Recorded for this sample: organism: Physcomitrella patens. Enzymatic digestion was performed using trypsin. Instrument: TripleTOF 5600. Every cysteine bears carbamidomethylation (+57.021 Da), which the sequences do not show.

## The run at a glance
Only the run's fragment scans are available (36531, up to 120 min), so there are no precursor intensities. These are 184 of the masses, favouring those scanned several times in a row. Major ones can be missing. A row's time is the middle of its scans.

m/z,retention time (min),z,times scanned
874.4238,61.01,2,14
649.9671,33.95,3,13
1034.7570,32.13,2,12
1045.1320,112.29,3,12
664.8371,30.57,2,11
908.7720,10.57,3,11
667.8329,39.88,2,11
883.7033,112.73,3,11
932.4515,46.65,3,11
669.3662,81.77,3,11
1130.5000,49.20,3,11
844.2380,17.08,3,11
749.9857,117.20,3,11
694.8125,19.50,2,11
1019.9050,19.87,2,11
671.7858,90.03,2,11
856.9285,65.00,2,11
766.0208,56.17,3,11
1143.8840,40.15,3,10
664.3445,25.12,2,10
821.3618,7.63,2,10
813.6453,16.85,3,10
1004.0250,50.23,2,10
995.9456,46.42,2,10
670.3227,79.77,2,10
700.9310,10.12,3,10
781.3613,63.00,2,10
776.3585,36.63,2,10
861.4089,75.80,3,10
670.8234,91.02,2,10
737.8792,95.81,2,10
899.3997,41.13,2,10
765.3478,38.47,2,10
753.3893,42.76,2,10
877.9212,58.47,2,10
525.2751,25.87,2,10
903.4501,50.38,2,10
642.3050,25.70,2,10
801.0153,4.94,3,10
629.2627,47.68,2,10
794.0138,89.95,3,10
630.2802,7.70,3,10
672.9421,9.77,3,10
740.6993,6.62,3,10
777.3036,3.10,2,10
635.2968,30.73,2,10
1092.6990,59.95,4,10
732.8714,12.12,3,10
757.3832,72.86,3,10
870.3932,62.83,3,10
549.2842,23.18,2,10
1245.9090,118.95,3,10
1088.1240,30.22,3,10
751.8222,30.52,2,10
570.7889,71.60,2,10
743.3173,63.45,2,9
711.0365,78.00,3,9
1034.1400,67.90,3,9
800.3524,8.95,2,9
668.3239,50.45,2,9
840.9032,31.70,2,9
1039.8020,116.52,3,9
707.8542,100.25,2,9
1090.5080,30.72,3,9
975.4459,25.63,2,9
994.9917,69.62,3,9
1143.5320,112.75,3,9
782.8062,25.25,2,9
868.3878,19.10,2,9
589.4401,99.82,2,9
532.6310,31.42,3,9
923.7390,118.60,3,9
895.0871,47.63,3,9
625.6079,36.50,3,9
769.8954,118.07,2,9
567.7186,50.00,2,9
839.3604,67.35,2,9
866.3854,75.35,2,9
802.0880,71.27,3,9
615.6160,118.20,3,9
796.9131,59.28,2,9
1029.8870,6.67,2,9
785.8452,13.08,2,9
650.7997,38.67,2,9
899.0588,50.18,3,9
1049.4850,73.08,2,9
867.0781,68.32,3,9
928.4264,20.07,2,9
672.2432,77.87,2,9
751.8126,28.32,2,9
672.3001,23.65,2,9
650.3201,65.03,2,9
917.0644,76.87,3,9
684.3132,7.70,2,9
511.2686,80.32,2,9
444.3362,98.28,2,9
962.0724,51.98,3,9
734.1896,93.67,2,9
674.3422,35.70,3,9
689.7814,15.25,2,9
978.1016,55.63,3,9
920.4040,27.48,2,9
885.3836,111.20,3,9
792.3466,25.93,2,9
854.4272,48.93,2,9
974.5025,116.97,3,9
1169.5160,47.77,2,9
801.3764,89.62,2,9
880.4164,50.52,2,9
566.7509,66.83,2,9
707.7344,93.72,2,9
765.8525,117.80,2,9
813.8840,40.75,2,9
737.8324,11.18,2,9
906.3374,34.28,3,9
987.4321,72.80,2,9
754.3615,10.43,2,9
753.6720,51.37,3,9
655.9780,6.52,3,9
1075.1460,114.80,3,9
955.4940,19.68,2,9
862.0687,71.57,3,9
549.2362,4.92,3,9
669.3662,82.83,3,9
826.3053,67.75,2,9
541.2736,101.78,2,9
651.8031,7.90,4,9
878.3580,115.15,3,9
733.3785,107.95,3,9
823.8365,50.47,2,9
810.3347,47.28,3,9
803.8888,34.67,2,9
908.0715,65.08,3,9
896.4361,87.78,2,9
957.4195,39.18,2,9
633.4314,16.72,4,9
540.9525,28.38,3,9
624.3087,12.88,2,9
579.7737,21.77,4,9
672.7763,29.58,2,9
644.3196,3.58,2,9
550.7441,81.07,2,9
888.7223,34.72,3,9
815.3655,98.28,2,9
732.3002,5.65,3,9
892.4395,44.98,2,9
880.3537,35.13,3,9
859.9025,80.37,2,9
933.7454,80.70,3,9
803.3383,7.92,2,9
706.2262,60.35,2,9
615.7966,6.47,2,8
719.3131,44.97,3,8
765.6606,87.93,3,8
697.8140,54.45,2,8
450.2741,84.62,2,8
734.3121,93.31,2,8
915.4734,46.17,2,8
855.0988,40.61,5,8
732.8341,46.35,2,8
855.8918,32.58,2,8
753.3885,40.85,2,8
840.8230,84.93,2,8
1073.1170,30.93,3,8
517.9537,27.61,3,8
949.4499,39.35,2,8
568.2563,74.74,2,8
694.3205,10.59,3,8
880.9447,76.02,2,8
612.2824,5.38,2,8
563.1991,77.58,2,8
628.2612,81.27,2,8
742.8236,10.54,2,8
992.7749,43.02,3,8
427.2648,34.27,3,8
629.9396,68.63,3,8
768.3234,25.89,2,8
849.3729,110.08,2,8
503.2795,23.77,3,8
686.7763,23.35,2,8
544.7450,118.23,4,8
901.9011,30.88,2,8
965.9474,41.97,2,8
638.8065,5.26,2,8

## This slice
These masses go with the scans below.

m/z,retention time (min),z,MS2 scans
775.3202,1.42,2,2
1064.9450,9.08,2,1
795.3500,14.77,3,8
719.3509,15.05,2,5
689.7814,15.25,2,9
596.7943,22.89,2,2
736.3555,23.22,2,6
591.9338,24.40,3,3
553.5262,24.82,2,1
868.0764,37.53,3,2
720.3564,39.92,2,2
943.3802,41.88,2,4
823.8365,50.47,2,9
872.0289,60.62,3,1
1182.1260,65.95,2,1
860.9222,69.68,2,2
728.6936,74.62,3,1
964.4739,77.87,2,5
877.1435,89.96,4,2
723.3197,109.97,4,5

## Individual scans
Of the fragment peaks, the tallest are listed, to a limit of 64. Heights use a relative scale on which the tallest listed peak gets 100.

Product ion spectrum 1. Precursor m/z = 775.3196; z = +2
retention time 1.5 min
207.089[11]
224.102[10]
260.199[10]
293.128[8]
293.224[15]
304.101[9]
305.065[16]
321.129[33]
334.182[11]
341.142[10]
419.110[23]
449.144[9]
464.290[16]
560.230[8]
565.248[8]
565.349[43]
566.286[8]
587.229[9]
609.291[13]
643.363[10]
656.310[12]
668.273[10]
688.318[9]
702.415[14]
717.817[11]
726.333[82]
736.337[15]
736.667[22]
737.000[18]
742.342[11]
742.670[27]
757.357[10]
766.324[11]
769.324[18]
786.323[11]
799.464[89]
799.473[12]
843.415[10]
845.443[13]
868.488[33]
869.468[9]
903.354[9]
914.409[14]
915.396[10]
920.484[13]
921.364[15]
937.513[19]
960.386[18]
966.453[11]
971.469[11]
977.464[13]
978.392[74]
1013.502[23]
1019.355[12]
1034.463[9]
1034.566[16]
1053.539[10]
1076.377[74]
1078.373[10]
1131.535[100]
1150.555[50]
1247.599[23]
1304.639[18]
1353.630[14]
Interpreted peaks: 260.199 (y2 +IK), 464.290 (y4 +FG), 977.464 (y9), 1131.535 (y11 +PG), 305.065 (b2 +S[+79.9663]H), 419.110 (b3 +N), 207.089 (b2-H3PO4), 321.129 (b3-H3PO4), 726.333 (p-H3PO4^2+), 766.324 (p-H2O^2+)
Peptide: S[+79.9663]HNPGGPDEDFGIK (medium, 70%); or other (very low, 30%)

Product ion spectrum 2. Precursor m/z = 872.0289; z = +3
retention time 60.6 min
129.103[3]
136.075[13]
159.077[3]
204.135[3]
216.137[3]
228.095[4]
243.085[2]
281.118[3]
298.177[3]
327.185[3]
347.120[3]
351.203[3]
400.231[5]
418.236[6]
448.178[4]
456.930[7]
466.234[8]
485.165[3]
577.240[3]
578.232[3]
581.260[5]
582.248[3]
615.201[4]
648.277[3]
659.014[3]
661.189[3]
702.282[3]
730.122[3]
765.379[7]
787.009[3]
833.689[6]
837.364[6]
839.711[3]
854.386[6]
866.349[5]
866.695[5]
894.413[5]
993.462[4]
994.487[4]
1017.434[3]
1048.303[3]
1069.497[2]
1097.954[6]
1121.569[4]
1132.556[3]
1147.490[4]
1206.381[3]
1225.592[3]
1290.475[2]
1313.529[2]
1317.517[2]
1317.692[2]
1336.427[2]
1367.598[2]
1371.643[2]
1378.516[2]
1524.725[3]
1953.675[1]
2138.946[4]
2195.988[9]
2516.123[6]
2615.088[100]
Interpreted peaks: 204.135 (y2 +GK), 351.203 (y3 +F), 466.234 (y4 +D), 581.260 (y5 +D), 765.379 (y7 +LA), 894.413 (y8 +E), 1121.569 (y10 +KV), 159.077 (b2 +TG), 1206.381 (b11), 1017.434 (b19^2+), 129.103 (y1-H2O), 448.178 (b5-H3PO4), 866.349 (p-NH3^3+), 136.075 (imm(Y))
Peptide: TGYGS[+79.9663]ESEAEDEASKVELADDFGK (low, 45%); or TGYGSES[+79.9663]EAEDEASKVELADDFGK (very low, 20%); or TGY[+79.9663]GSESEAEDEASKVELADDFGK (very low, 10%); or TGYGSESEAEDEAS[+79.9663]KVELADDFGK (very low, 10%); or other (very low, 15%)
The peaks do not settle the modification site.

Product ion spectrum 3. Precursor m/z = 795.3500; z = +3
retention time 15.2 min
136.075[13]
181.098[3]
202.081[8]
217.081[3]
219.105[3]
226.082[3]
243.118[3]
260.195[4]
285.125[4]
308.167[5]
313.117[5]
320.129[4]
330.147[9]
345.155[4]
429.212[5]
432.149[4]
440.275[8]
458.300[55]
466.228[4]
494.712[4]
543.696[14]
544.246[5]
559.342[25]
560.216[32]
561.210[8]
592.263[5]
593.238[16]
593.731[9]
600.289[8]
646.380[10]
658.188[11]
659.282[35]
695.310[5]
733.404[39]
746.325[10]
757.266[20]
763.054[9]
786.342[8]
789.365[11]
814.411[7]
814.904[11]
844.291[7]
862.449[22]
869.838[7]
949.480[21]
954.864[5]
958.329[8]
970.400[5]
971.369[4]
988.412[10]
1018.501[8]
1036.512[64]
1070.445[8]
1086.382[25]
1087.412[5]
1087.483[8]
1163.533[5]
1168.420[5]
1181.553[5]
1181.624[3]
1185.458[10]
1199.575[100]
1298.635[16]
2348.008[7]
Interpreted peaks: 260.195 (y2 +LK), 458.300 (y4 +PT), 559.342 (y5 +T), 646.380 (y6 +S), 733.404 (y7 +S), 862.449 (y8 +E), 949.480 (y9 +S), 1036.512 (y10 +S), 1199.575 (y11 +Y), 600.289 (y11^2+), 1298.635 (y12 +V), 658.188 (b6), 757.266 (b7 +V), 844.291 (b8 +S), 958.329 (b9 +N), 1086.382 (b10 +Q), 1185.458 (b11 +V), 1018.501 (y10-H2O), 1181.553 (y11-H2O), 432.149 (b4-H3PO4), 560.216 (b6-H3PO4), 659.282 (b7-H3PO4), 988.412 (b10-H3PO4), 1087.483 (b11-H3PO4), 1168.420 (b11-NH3), 202.081 (internal-SN), 217.081 (internal-SE), 136.075 (imm(Y))
Peptide: S[+79.9663]QSM[+15.9949]GAVSNQVYSSESSTPTLK (medium, 80%); or SQS[+79.9663]M[+15.9949]GAVSNQVYSSESSTPTLK (very low, 15%)
The peaks do not settle the modification site.

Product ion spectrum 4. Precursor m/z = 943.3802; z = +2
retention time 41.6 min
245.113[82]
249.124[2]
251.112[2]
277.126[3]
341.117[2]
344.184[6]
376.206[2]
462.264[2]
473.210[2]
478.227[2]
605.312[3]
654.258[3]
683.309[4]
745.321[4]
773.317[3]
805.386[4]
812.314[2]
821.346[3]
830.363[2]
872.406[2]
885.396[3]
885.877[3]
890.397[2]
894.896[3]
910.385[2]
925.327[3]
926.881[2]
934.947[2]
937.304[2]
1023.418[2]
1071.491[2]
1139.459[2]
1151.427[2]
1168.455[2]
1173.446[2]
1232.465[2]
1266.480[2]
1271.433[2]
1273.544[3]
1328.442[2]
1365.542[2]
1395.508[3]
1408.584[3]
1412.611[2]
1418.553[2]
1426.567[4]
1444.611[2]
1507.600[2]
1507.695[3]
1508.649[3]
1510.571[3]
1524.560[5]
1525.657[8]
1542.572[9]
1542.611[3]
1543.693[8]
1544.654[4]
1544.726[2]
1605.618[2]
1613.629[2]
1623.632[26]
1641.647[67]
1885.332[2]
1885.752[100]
Interpreted peaks: 245.113 (y2 +PE), 344.184 (y3 +V), 1232.465 (y11), 1510.571 (y13 +DY), 1542.572 (b13), 1641.647 (b14 +V), 1412.611 (y13-H3PO4), 473.210 (b4-H2O), 1271.433 (b10-H2O), 1328.442 (b11-H2O), 1444.611 (b13-H3PO4), 1524.560 (b13-H2O), 1623.632 (b14-H2O), 812.314 (b14-H2O^2+), 249.124 (a2), 1885.752 (p)
Peptide: EFVDYS[+79.9663]SEHDGPVVPE (low, 45%); or EFVDYSS[+79.9663]EHDGPVVPE (very low, 25%); or other (very low, 30%)
The peaks do not settle the modification site.

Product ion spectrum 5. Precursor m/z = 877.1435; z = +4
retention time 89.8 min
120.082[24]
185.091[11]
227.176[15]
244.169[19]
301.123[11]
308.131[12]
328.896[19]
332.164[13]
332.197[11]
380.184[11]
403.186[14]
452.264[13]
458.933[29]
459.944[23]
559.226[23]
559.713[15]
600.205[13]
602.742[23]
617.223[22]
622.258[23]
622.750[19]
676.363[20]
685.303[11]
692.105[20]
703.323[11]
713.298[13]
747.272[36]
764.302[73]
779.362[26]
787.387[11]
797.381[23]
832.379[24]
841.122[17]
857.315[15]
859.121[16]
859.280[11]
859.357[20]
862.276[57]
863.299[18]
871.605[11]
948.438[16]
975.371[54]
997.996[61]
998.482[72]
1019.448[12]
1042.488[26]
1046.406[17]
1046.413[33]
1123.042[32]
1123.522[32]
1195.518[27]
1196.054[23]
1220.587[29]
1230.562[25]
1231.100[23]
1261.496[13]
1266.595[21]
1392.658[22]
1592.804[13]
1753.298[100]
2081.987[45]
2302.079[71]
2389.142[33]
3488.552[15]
Interpreted peaks: 244.169 (y2 +PK), 452.264 (y4 +HA), 676.363 (y6 +SH), 1220.587 (y11), 1392.658 (y13 +GD), 1592.804 (y15 +SL), 997.996 (y19^2+), 2081.987 (y20 +S), 1123.042 (y21^2+ +Y), 2302.079 (y22 +G), 2389.142 (y23 +S), 1230.562 (y24^2+ +A), 862.276 (b8), 975.371 (b9 +L), 1046.406 (b10 +A), 1261.496 (b13 +ASG), 787.387 (y7-H2O), 617.223 (b7-H3PO4), 764.302 (b8-H3PO4), 948.438 (b10-H3PO4), 1019.448 (b11-H3PO4), 332.164 (internal-PSF), 332.197 (internal-AFL), 120.082 (imm(F))
Peptide: NGS[+79.9663]M[+15.9949]TGAFLAASGYSPSFASLGDTNSLESHHAPK (low, 50%); or NGSM[+15.9949]T[+79.9663]GAFLAASGYSPSFASLGDTNSLESHHAPK (low, 40%)
The peaks do not settle the modification site.

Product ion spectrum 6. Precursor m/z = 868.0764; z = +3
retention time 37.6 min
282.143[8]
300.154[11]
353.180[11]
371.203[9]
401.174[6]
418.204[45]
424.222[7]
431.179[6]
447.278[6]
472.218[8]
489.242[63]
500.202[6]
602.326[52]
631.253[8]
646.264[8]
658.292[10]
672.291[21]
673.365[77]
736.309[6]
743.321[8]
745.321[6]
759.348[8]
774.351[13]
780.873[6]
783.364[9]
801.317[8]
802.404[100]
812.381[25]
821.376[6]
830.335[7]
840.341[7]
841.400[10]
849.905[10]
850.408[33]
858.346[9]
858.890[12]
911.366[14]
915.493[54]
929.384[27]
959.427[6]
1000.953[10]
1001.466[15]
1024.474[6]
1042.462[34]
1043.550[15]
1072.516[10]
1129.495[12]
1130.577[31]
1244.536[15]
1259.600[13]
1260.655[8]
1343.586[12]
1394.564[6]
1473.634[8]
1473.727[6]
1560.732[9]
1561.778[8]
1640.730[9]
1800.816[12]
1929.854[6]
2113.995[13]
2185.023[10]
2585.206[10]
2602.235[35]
Interpreted peaks: 418.204 (y3 +NER), 489.242 (y4 +A), 602.326 (y5 +I), 673.365 (y6 +A), 802.404 (y7 +E), 915.493 (y8 +L), 1043.550 (y9 +Q), 1130.577 (y10 +S), 1259.600 (y11 +E), 1473.727 (y13 +DV), 1560.732 (y14 +S), 780.873 (y14^2+), 300.154 (b3 +EAV), 672.291 (b7), 801.317 (b8 +E), 858.346 (b9 +G), 929.384 (b10 +A), 1042.462 (b11 +I), 1129.495 (b12 +S), 1244.536 (b13 +D), 1343.586 (b14 +V), 1800.816 (b18), 1929.854 (b19 +E), 2113.995 (b21 +AI), 2185.023 (b22 +A), 401.174 (y3-NH3), 472.218 (y4-NH3), 282.143 (b3-H2O), 353.180 (b4-H2O), 424.222 (b5-H2O), 840.341 (b9-H2O), 911.366 (b10-H2O), 1024.474 (b11-H2O), 431.179 (internal-SDVE)
Peptide: EAVAADDEGAISDVESQLEAIANER (high, 99%)

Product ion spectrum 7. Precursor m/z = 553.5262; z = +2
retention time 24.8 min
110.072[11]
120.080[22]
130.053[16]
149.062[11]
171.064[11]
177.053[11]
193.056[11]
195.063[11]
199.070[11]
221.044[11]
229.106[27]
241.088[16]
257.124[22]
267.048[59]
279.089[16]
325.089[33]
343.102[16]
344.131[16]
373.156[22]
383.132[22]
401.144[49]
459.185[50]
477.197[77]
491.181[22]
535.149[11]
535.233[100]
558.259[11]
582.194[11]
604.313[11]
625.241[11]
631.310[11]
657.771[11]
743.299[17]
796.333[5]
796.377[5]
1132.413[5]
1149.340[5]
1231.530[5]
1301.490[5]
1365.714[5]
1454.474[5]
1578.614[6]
Interpreted peaks: none made
Peptide: not identified

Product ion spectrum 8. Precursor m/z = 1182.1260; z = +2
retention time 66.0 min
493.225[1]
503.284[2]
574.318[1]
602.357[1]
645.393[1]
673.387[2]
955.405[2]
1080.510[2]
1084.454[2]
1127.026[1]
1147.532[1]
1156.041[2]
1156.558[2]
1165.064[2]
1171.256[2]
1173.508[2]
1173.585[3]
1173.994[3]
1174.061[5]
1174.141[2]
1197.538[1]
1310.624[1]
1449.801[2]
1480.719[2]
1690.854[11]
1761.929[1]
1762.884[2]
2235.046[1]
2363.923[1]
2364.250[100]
Interpreted peaks: 493.225 (y5), 955.405 (y10), 1084.454 (y11 +E), 1197.538 (y12 +I), 1310.624 (y13 +L), 1480.719 (y15 +GL), 1690.854 (y17 +PL), 1761.929 (y18 +A), 503.284 (b4), 602.357 (b5 +V), 673.387 (b6 +A), 645.393 (a6)
Peptide: LLFEVAPLGLLIENAGGYSSDGK (fairly high, 90%)

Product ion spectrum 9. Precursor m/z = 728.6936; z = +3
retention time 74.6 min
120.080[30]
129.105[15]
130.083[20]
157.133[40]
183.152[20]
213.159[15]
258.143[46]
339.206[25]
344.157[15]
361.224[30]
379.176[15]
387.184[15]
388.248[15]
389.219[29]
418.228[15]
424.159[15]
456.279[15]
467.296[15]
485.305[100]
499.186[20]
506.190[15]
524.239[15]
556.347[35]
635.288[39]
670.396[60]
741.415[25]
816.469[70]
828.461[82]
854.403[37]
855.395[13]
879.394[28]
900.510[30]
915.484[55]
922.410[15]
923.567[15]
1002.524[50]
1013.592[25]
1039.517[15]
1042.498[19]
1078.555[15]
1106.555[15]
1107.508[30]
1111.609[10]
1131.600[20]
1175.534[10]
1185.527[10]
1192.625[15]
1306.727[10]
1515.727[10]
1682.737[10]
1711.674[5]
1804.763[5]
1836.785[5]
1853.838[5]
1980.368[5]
Interpreted peaks: 388.248 (y3 +LQK), 485.305 (y4 +P), 556.347 (y5 +A), 670.396 (y6 +N), 741.415 (y7 +A), 828.461 (y8 +S), 915.484 (y9 +S), 1078.555 (y10 +Y), 1682.737 (y15), 389.219 (b4), 879.394 (b8), 258.143 (y2-NH3), 467.296 (y4-H2O), 157.133 (a2), 361.224 (a4), 339.206 (internal-PLQ), 344.157 (internal-SANA), 120.080 (imm(F))
Peptide: AIGFIDDM[+15.9949]INYSSANAPLQK (high, 99%)

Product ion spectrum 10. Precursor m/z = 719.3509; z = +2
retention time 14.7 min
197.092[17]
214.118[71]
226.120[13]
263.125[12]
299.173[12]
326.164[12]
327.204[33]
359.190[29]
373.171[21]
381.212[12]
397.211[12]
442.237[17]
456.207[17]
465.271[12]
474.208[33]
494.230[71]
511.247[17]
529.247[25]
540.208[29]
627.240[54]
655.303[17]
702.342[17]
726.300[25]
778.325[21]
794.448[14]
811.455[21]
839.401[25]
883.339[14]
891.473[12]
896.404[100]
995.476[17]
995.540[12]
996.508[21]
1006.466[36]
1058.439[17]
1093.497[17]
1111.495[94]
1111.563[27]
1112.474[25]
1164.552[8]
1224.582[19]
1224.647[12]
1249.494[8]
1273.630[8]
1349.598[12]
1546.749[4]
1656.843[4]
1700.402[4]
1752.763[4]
Interpreted peaks: 359.190 (y3 +PDK), 540.208 (y4 +T[+79.9663]), 627.240 (y5 +S), 726.300 (y6 +V), 839.401 (y7 +L), 896.404 (y8 +G), 1111.495 (y10 +SQ), 1224.582 (y11 +I), 214.118 (b2 +VN), 327.204 (b3 +I), 811.455 (b8), 442.237 (y4-H3PO4), 1006.466 (y9-H2O), 1093.497 (y10-H2O), 197.092 (b2-NH3), 397.211 (b4-NH3), 794.448 (b8-NH3)
Peptide: VNISQGLVST[+79.9663]PDK (fairly high, 95%)

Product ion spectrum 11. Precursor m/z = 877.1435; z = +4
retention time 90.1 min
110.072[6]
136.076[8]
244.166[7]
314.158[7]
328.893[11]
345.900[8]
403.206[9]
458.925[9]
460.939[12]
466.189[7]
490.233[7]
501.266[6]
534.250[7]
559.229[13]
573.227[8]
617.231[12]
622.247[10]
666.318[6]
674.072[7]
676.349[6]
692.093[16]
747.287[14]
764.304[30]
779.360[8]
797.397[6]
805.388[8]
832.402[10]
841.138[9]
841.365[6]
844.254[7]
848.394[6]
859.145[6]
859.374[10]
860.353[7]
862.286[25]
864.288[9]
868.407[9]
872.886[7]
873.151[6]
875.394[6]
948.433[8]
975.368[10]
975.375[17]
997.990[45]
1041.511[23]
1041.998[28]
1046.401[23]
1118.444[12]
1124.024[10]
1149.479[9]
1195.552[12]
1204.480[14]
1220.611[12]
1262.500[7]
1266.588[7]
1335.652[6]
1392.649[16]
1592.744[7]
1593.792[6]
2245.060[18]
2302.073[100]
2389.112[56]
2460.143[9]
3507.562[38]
Interpreted peaks: 244.166 (y2 +PK), 676.349 (y6), 805.388 (y7 +E), 403.206 (y7^2+), 1220.611 (y11), 1335.652 (y12 +D), 1392.649 (y13 +G), 1592.744 (y15 +SL), 832.402 (y16^2+ +A), 997.990 (y19^2+ +PSF), 1041.511 (y20^2+ +S), 2245.060 (y21 +Y), 2302.073 (y22 +G), 2389.112 (y23 +S), 2460.143 (y24 +A), 862.286 (b8), 975.368 (b9 +L), 1046.401 (b10 +A), 1204.480 (b12 +AS), 617.231 (b7-H3PO4), 764.304 (b8-H3PO4), 844.254 (b8-H2O), 948.433 (b10-H3PO4), 872.886 (p-NH3^4+), 490.233 (internal-PSFAS), 110.072 (imm(H)), 136.076 (imm(Y))
Peptide: NGS[+79.9663]M[+15.9949]TGAFLAASGYSPSFASLGDTNSLESHHAPK (low, 60%); or NGSM[+15.9949]T[+79.9663]GAFLAASGYSPSFASLGDTNSLESHHAPK (low, 40%)
The peaks do not settle the modification site.

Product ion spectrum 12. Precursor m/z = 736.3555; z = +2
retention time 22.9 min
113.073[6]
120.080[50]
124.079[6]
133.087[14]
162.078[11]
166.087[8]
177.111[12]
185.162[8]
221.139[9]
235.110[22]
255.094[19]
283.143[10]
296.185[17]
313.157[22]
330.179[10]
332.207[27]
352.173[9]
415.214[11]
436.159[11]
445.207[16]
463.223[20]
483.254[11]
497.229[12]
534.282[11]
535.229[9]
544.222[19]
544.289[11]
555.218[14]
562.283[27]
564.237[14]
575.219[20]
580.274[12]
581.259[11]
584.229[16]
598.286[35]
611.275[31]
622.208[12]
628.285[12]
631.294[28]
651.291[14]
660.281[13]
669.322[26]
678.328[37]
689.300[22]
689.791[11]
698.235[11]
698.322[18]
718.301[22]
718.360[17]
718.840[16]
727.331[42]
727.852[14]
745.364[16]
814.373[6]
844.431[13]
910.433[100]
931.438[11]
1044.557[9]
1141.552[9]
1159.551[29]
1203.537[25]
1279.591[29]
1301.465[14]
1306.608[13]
Interpreted peaks: 166.087 (y1 +F), 313.157 (y2 +F), 628.285 (y5 +SID), 910.433 (y8 +PGQ), 415.214 (b4), 562.283 (b5 +F), 844.431 (b8 +PGQ), 931.438 (b9 +S), 1159.551 (b11 +ID), 1306.608 (b12 +F), 1141.552 (b11-H2O), 185.162 (a2), 727.852 (p-NH3^2+), 483.254 (internal-PGQSI), 120.080 (imm(F))
Peptide: LVDSFPGQSIDFF (high, 98%)

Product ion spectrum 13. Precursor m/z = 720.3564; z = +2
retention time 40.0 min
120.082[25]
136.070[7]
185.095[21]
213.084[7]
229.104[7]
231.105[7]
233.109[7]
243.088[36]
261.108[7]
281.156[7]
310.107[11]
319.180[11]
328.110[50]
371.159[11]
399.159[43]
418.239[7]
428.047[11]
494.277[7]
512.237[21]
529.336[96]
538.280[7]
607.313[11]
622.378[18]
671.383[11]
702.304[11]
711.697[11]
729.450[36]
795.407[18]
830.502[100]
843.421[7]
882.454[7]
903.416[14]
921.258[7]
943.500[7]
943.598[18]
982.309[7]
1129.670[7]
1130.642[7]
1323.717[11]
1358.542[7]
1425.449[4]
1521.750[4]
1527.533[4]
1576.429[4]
Interpreted peaks: 529.336 (y4), 843.421 (y6 +S[+79.9663]F), 213.084 (b2 +DP), 328.110 (b3 +D), 1129.670 (y9-H3PO4), 310.107 (b3-H2O), 185.095 (a2), 120.082 (imm(F))
Peptide: DPDRLS[+79.9663]FLLQR (fairly high, 85%); or other (very low, 15%)

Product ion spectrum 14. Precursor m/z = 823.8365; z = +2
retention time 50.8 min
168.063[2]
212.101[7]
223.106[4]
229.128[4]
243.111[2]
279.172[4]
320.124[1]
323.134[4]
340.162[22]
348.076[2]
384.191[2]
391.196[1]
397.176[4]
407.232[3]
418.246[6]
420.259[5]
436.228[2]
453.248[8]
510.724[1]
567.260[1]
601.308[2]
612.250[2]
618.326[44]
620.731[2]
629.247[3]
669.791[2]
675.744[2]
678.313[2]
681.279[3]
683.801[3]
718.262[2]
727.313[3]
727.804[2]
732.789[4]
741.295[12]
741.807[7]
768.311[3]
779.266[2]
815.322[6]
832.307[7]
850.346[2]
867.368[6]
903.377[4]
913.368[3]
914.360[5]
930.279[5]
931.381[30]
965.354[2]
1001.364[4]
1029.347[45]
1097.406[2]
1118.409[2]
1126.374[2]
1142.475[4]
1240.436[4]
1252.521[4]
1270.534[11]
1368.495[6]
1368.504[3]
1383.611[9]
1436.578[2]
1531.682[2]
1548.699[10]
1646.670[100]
Interpreted peaks: 279.172 (y2 +LF), 407.232 (y3 +Q), 618.326 (y5 +PN), 930.279 (b7), 1029.347 (b8 +V), 1240.436 (b10 +PN), 620.731 (b10^2+), 1368.504 (b11 +Q), 741.295 (b12^2+ +L), 601.308 (y5-NH3), 320.124 (b3-H3PO4), 718.262 (b6-H3PO4), 832.307 (b7-H3PO4), 931.381 (b8-H3PO4), 965.354 (b8-CH4SO), 1142.475 (b10-H3PO4), 1270.534 (b11-H3PO4), 675.744 (b11-H2O^2+), 1383.611 (b12-H3PO4), 732.789 (b12-NH3^2+), 815.322 (p-NH3^2+), 1646.670 (p), 212.101 (internal-PN), 243.111 (internal-NQ), 340.162 (internal-PNQ), 453.248 (internal-PNQL)
Peptide: S[+79.9663]YSNM[+15.9949]HNVPNQLF (low, 50%); or SYS[+79.9663]NM[+15.9949]HNVPNQLF (low, 50%)
The peaks do not settle the modification site.

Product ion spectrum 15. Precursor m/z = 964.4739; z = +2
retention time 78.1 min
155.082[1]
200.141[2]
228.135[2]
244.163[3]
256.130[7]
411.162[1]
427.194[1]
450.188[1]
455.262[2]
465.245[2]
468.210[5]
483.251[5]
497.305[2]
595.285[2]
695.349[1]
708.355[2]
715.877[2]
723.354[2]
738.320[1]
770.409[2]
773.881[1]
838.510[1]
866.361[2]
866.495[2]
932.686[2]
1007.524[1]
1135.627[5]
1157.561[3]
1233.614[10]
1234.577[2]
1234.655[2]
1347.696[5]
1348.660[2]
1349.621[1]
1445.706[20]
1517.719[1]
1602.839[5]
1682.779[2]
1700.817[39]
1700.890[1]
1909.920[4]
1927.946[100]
Interpreted peaks: 244.163 (y2 +PK), 411.162 (y3 +S[+79.9663]), 595.285 (y5 +AL), 708.355 (y6 +I), 1007.524 (y9 +AEV), 1233.614 (y11 +PE), 1348.660 (y12 +D), 1445.706 (y13 +P), 723.354 (y13^2+), 773.881 (y14^2+ +T), 1700.817 (y16 +PG), 228.135 (b2 +NL), 483.251 (b5 +PGT), 695.349 (b7 +PD), 497.305 (y5-H3PO4), 838.510 (y8-H3PO4), 1135.627 (y11-H3PO4), 1347.696 (y13-H3PO4), 1602.839 (y16-H3PO4), 1682.779 (y16-H2O), 465.245 (b5-H2O), 200.141 (a2), 455.262 (a5), 1927.946 (p), 155.082 (internal-PG), 256.130 (internal-PGT), 468.210 (internal-PGTPD)
Peptide: NLPGTPDPEAEVIALS[+79.9663]PK (high, 99%)

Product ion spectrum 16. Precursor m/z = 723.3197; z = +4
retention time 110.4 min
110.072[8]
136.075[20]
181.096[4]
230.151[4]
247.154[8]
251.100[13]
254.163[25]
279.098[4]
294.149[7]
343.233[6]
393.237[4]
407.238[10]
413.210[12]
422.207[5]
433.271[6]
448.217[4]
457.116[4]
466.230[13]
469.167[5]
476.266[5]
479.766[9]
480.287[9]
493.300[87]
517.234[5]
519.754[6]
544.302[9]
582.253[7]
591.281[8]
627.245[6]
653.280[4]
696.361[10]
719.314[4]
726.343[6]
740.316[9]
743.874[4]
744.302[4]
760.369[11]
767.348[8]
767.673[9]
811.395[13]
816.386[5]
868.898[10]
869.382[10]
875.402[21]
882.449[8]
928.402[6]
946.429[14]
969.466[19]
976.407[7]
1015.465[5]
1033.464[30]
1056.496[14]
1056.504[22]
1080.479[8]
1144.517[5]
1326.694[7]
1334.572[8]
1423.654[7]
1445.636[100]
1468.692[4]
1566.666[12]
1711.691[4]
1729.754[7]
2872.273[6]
Interpreted peaks: 294.149 (y2 +M[+15.9949]K), 407.238 (y3 +L), 760.369 (y6 +SEH), 875.402 (y7 +D), 946.429 (y8 +A), 1033.464 (y9 +S), 517.234 (y9^2+), 868.898 (y15^2+), 254.163 (b2 +RP), 591.281 (b4 +RT[+79.9663]), 1566.666 (b13), 1729.754 (b14 +Y), 230.151 (y2-CH4SO), 343.233 (y3-CH4SO), 811.395 (y7-CH4SO), 928.402 (y8-H2O), 969.466 (y9-CH4SO), 1015.465 (y9-H2O), 393.237 (b3-NH3), 493.300 (b4-H3PO4), 247.154 (b4-H3PO4^2+), 1056.496 (b9-H3PO4), 1334.572 (b11-H2O), 1468.692 (b13-H3PO4), 1711.691 (b14-H2O), 816.386 (b14-H3PO4^2+), 1445.636 (p^2+), 279.098 (internal-DY), 469.167 (internal-DSEH), 110.072 (imm(H)), 136.075 (imm(Y))
Peptide: RPRT[+79.9663]PPSTT[+79.9663]PTVDYQSADSEHLM[+15.9949]K (low, 50%); or RPRT[+79.9663]PPS[+79.9663]TTPTVDYQSADSEHLM[+15.9949]K (very low, 20%); or RPRT[+79.9663]PPST[+79.9663]TPTVDYQSADSEHLM[+15.9949]K (very low, 15%)
The peaks do not settle the modification site.

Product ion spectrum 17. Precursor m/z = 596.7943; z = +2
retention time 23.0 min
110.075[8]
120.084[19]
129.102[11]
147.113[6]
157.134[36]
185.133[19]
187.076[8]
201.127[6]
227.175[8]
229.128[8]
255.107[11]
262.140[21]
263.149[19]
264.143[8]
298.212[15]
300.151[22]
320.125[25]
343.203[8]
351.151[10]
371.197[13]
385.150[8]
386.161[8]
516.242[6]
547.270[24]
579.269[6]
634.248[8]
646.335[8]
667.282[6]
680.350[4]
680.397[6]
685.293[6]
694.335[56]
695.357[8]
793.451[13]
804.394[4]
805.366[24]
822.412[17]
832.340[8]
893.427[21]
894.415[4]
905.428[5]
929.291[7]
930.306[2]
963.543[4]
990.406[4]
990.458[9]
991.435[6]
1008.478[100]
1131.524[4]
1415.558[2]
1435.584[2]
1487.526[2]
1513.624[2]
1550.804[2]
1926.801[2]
Interpreted peaks: 147.113 (y1 +K), 262.140 (y2 +D), 547.270 (y5 +GDL), 694.335 (y6 +F), 822.412 (y7 +Q), 893.427 (y8 +A), 1008.478 (y9 +D), 300.151 (b3 +AID), 371.197 (b4 +A), 129.102 (y1-H2O), 804.394 (y7-H2O), 805.366 (y7-NH3), 990.458 (y9-H2O), 991.435 (y9-NH3), 157.134 (a2), 320.125 (internal-FGD), 120.084 (imm(F))
Peptide: AIDAQFGDLDK (high, 99%)

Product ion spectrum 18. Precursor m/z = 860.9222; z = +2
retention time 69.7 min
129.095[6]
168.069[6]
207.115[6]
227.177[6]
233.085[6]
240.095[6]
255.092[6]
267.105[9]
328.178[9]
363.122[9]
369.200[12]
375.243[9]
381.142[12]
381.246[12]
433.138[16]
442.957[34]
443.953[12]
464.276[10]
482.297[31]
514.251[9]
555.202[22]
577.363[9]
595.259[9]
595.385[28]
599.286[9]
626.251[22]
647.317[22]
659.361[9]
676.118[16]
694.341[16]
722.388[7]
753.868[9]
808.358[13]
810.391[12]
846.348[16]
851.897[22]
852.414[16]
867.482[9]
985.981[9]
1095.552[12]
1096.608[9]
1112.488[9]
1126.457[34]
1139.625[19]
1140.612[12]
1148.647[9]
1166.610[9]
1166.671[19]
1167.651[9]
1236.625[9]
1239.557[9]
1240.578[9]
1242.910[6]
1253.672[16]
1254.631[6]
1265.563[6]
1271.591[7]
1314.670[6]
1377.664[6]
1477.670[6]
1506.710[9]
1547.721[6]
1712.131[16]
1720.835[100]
Interpreted peaks: 267.105 (y2 +M[+15.9949]T), 381.142 (y3 +N), 555.202 (y5 +SS), 626.251 (y6 +A), 1126.457 (y12), 1239.557 (y13 +I), 1506.710 (y16 +PGL), 482.297 (b5), 595.385 (b6 +I), 867.482 (b10), 1253.672 (b14), 577.363 (b6-H2O), 1148.647 (b13-H2O), 852.414 (p-NH3^2+), 1720.835 (p)
Peptide: TLPGLIGGSADLASSNM[+15.9949]T (high, 99%)

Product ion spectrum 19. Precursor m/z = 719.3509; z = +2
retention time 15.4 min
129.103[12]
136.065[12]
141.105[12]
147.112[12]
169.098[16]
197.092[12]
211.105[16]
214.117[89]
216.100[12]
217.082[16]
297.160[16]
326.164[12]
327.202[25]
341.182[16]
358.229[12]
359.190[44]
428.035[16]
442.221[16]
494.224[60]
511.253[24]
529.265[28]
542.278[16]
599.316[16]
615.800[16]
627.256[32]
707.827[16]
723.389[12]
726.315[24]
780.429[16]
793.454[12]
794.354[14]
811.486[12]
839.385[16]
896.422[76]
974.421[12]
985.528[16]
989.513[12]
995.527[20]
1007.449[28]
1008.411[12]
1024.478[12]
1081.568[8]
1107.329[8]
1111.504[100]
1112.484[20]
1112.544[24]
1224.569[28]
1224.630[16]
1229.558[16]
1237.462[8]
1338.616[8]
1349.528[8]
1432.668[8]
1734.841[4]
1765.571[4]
The same precursor as scan 10. Shared peaks include that scan's b2, b3, y3, y6, y7, y8, y10 and y11.
Interpreted peaks: 147.112 (y1 +K), 359.190 (y3 +PD), 726.315 (y6 +VST[+79.9663]), 839.385 (y7 +L), 896.422 (y8 +G), 1024.478 (y9 +Q), 1111.504 (y10 +S), 1224.569 (y11 +I), 1338.616 (y12 +N), 214.117 (b2 +VN), 327.202 (b3 +I), 599.316 (b6 +SQG), 129.103 (y1-H2O), 341.182 (y3-H2O), 442.221 (y4-H3PO4), 529.265 (y5-H3PO4), 1007.449 (y9-NH3), 197.092 (b2-NH3), 793.454 (b8-H2O)
Peptide: VNISQGLVST[+79.9663]PDK (fairly high, 90%); or VNISQGLVS[+79.9663]TPDK (very low, 10%)
The peaks do not settle the modification site.

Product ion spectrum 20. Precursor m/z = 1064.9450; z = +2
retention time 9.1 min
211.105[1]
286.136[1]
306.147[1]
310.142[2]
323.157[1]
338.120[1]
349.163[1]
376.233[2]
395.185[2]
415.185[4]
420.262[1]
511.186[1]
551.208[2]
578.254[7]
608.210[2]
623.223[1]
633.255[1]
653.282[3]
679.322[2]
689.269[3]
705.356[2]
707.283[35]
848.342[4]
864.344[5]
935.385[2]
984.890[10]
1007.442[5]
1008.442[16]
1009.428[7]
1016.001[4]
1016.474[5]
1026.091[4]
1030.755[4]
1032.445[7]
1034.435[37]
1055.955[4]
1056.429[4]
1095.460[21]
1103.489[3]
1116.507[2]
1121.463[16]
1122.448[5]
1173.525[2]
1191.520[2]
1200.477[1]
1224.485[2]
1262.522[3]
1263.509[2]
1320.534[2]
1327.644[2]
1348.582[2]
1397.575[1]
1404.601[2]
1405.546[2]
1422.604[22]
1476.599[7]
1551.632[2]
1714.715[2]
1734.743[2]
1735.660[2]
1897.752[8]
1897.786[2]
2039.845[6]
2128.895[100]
Interpreted peaks: 395.185 (y4), 653.282 (y7 +GSN), 1008.442 (y10 +PEE), 1095.460 (y11 +S), 1224.485 (y12 +E), 1422.604 (y14 +PT), 1551.632 (y15 +E), 1714.715 (y16 +Y), 286.136 (b3 +VEG), 415.185 (b4 +E), 578.254 (b5 +Y), 707.283 (b6 +E), 1034.435 (b9 +PTE), 1121.463 (b10 +S), 1476.599 (b13 +PEE), 1897.752 (b17), 2039.845 (b19 +AA), 1404.601 (y14-H2O), 211.105 (b2-H2O), 689.269 (b6-H2O), 1055.955 (p-H2O^2+), 1056.429 (p-NH3^2+), 2128.895 (p), 306.147 (internal-YAA)
Peptide: VEGEYEPTESPEEGSNYAAA (high, 99%)

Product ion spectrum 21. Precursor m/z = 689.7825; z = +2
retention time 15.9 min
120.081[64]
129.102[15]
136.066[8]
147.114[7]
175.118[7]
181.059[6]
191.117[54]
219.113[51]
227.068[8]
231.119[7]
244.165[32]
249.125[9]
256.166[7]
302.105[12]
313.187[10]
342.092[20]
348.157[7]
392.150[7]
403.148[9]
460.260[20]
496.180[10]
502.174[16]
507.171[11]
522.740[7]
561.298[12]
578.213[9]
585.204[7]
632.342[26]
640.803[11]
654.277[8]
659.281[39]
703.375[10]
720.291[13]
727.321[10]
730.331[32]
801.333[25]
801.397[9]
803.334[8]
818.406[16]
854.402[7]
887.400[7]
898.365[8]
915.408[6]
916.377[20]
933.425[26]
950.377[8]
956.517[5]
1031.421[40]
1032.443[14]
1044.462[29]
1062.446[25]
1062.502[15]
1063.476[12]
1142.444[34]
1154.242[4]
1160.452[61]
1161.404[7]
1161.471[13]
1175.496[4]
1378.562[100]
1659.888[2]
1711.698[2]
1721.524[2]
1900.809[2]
Interpreted peaks: 147.114 (y1 +K), 244.165 (y2 +P), 659.281 (y5 +TFS[+79.9663]), 730.331 (y6 +A), 916.377 (y8 +DA), 1031.421 (y9 +D), 1160.452 (y10 +E), 219.113 (b2 +AF), 348.157 (b3 +E), 578.213 (b5 +DD), 720.291 (b7 +AA), 129.102 (y1-H2O), 313.187 (y3-H3PO4), 460.260 (y4-H3PO4), 561.298 (y5-H3PO4), 632.342 (y6-H3PO4), 703.375 (y7-H3PO4), 818.406 (y8-H3PO4), 898.365 (y8-H2O), 933.425 (y9-H3PO4), 1142.444 (y10-H2O), 803.334 (b8-H2O), 950.377 (b9-H2O), 191.117 (a2), 640.803 (p-H3PO4^2+), 1378.562 (p), 249.125 (internal-TF), 392.150 (internal-FED), 507.171 (internal-FEDD), 120.081 (imm(F))
Peptide: AFEDDAATFS[+79.9663]PK (high, 99%)

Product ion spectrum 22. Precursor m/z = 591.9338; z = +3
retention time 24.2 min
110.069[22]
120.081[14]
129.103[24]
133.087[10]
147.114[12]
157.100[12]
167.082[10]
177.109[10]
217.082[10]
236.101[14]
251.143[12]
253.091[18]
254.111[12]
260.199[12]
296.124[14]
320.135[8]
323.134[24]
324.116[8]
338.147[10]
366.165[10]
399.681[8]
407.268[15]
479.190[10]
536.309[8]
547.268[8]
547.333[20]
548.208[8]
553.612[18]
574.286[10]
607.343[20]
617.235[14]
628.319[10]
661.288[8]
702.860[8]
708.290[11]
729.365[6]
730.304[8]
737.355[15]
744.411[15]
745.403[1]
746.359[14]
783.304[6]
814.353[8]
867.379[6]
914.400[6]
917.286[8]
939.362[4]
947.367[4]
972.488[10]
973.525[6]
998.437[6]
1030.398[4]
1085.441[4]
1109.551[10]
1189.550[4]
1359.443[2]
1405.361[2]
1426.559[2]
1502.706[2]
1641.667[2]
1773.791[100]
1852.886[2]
Interpreted peaks: 147.114 (y1 +K), 260.199 (y2 +L), 407.268 (y3 +F), 536.309 (y4 +E), 607.343 (y5 +A), 744.411 (y6 +H), 1030.398 (b9), 814.353 (b14^2+), 129.103 (y1-H2O), 702.860 (y12-H3PO4^2+), 167.082 (b2-H2O), 157.100 (a2), 1773.791 (p), 338.147 (internal-HAE), 479.190 (internal-PEHD), 120.081 (imm(F))
Peptide: SPSS[+79.9663]PEHDLHAEFLK (medium, 75%); or S[+79.9663]PSSPEHDLHAEFLK (very low, 20%)
The peaks do not settle the modification site.

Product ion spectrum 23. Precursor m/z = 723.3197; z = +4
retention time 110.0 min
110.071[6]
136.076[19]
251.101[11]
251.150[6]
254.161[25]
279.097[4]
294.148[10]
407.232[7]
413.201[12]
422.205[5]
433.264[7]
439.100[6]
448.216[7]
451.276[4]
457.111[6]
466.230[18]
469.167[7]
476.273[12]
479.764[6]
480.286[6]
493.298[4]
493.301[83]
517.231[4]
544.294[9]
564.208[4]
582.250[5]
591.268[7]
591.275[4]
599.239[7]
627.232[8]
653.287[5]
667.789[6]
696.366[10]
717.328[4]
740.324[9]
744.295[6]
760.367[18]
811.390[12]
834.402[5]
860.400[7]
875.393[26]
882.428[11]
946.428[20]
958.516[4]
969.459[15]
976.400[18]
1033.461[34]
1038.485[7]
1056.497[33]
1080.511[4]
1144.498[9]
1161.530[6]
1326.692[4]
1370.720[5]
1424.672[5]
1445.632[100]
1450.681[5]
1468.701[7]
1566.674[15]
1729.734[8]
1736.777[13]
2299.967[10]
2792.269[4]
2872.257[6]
Interpreted peaks: 294.148 (y2 +M[+15.9949]K), 407.232 (y3 +L), 544.294 (y4 +H), 760.367 (y6 +SE), 875.393 (y7 +D), 946.428 (y8 +A), 1033.461 (y9 +S), 517.231 (y9^2+), 1161.530 (y10 +Q), 1736.777 (y15), 2299.967 (y20), 254.161 (b2 +RP), 591.275 (b4 +RT[+79.9663]), 1566.674 (b13), 1729.734 (b14 +Y), 696.366 (y6-CH4SO), 811.390 (y7-CH4SO), 882.428 (y8-CH4SO), 969.459 (y9-CH4SO), 1144.498 (y10-NH3), 493.298 (b4-H3PO4), 1056.497 (b9-H3PO4), 667.789 (b11-H2O^2+), 1468.701 (b13-H3PO4), 1445.632 (p^2+), 413.201 (internal-PTVD), 469.167 (internal-DSEH), 564.208 (internal-PPSTT[+79.9663]), 110.071 (imm(H)), 136.076 (imm(Y))
Peptide: RPRT[+79.9663]PPSTT[+79.9663]PTVDYQSADSEHLM[+15.9949]K (low, 50%); or RPRT[+79.9663]PPS[+79.9663]TTPTVDYQSADSEHLM[+15.9949]K (very low, 25%); or RPRT[+79.9663]PPST[+79.9663]TPTVDYQSADSEHLM[+15.9949]K (very low, 20%)
The peaks do not settle the modification site.

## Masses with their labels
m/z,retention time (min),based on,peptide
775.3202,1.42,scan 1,S[+79.9663]HNPGGPDEDFGIK (uncertain)
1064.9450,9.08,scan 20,VEGEYEPTESPEEGSNYAAA
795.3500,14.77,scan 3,S[+79.9663]QSM[+15.9949]GAVSNQVYSSESSTPTLK (site uncertain)
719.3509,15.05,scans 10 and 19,VNISQGLVST[+79.9663]PDK
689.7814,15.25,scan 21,AFEDDAATFS[+79.9663]PK
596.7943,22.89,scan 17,AIDAQFGDLDK
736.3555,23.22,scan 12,LVDSFPGQSIDFF
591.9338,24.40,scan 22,SPSS[+79.9663]PEHDLHAEFLK (site uncertain)
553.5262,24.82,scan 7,not assigned
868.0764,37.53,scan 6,EAVAADDEGAISDVESQLEAIANER
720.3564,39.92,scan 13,DPDRLS[+79.9663]FLLQR
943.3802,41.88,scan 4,EFVDYS[+79.9663]SEHDGPVVPE (only a guess)
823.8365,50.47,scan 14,S[+79.9663]YSNM[+15.9949]HNVPNQLF (site uncertain)
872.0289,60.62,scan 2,TGYGS[+79.9663]ESEAEDEASKVELADDFGK (site uncertain)
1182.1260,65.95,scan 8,LLFEVAPLGLLIENAGGYSSDGK
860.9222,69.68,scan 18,TLPGLIGGSADLASSNM[+15.9949]T
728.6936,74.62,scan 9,AIGFIDDM[+15.9949]INYSSANAPLQK
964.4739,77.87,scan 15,NLPGTPDPEAEVIALS[+79.9663]PK
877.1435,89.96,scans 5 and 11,NGS[+79.9663]M[+15.9949]TGAFLAASGYSPSFASLGDTNSLESHHAPK (site uncertain)
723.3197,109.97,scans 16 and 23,RPRT[+79.9663]PPSTT[+79.9663]PTVDYQSADSEHLM[+15.9949]K (site uncertain)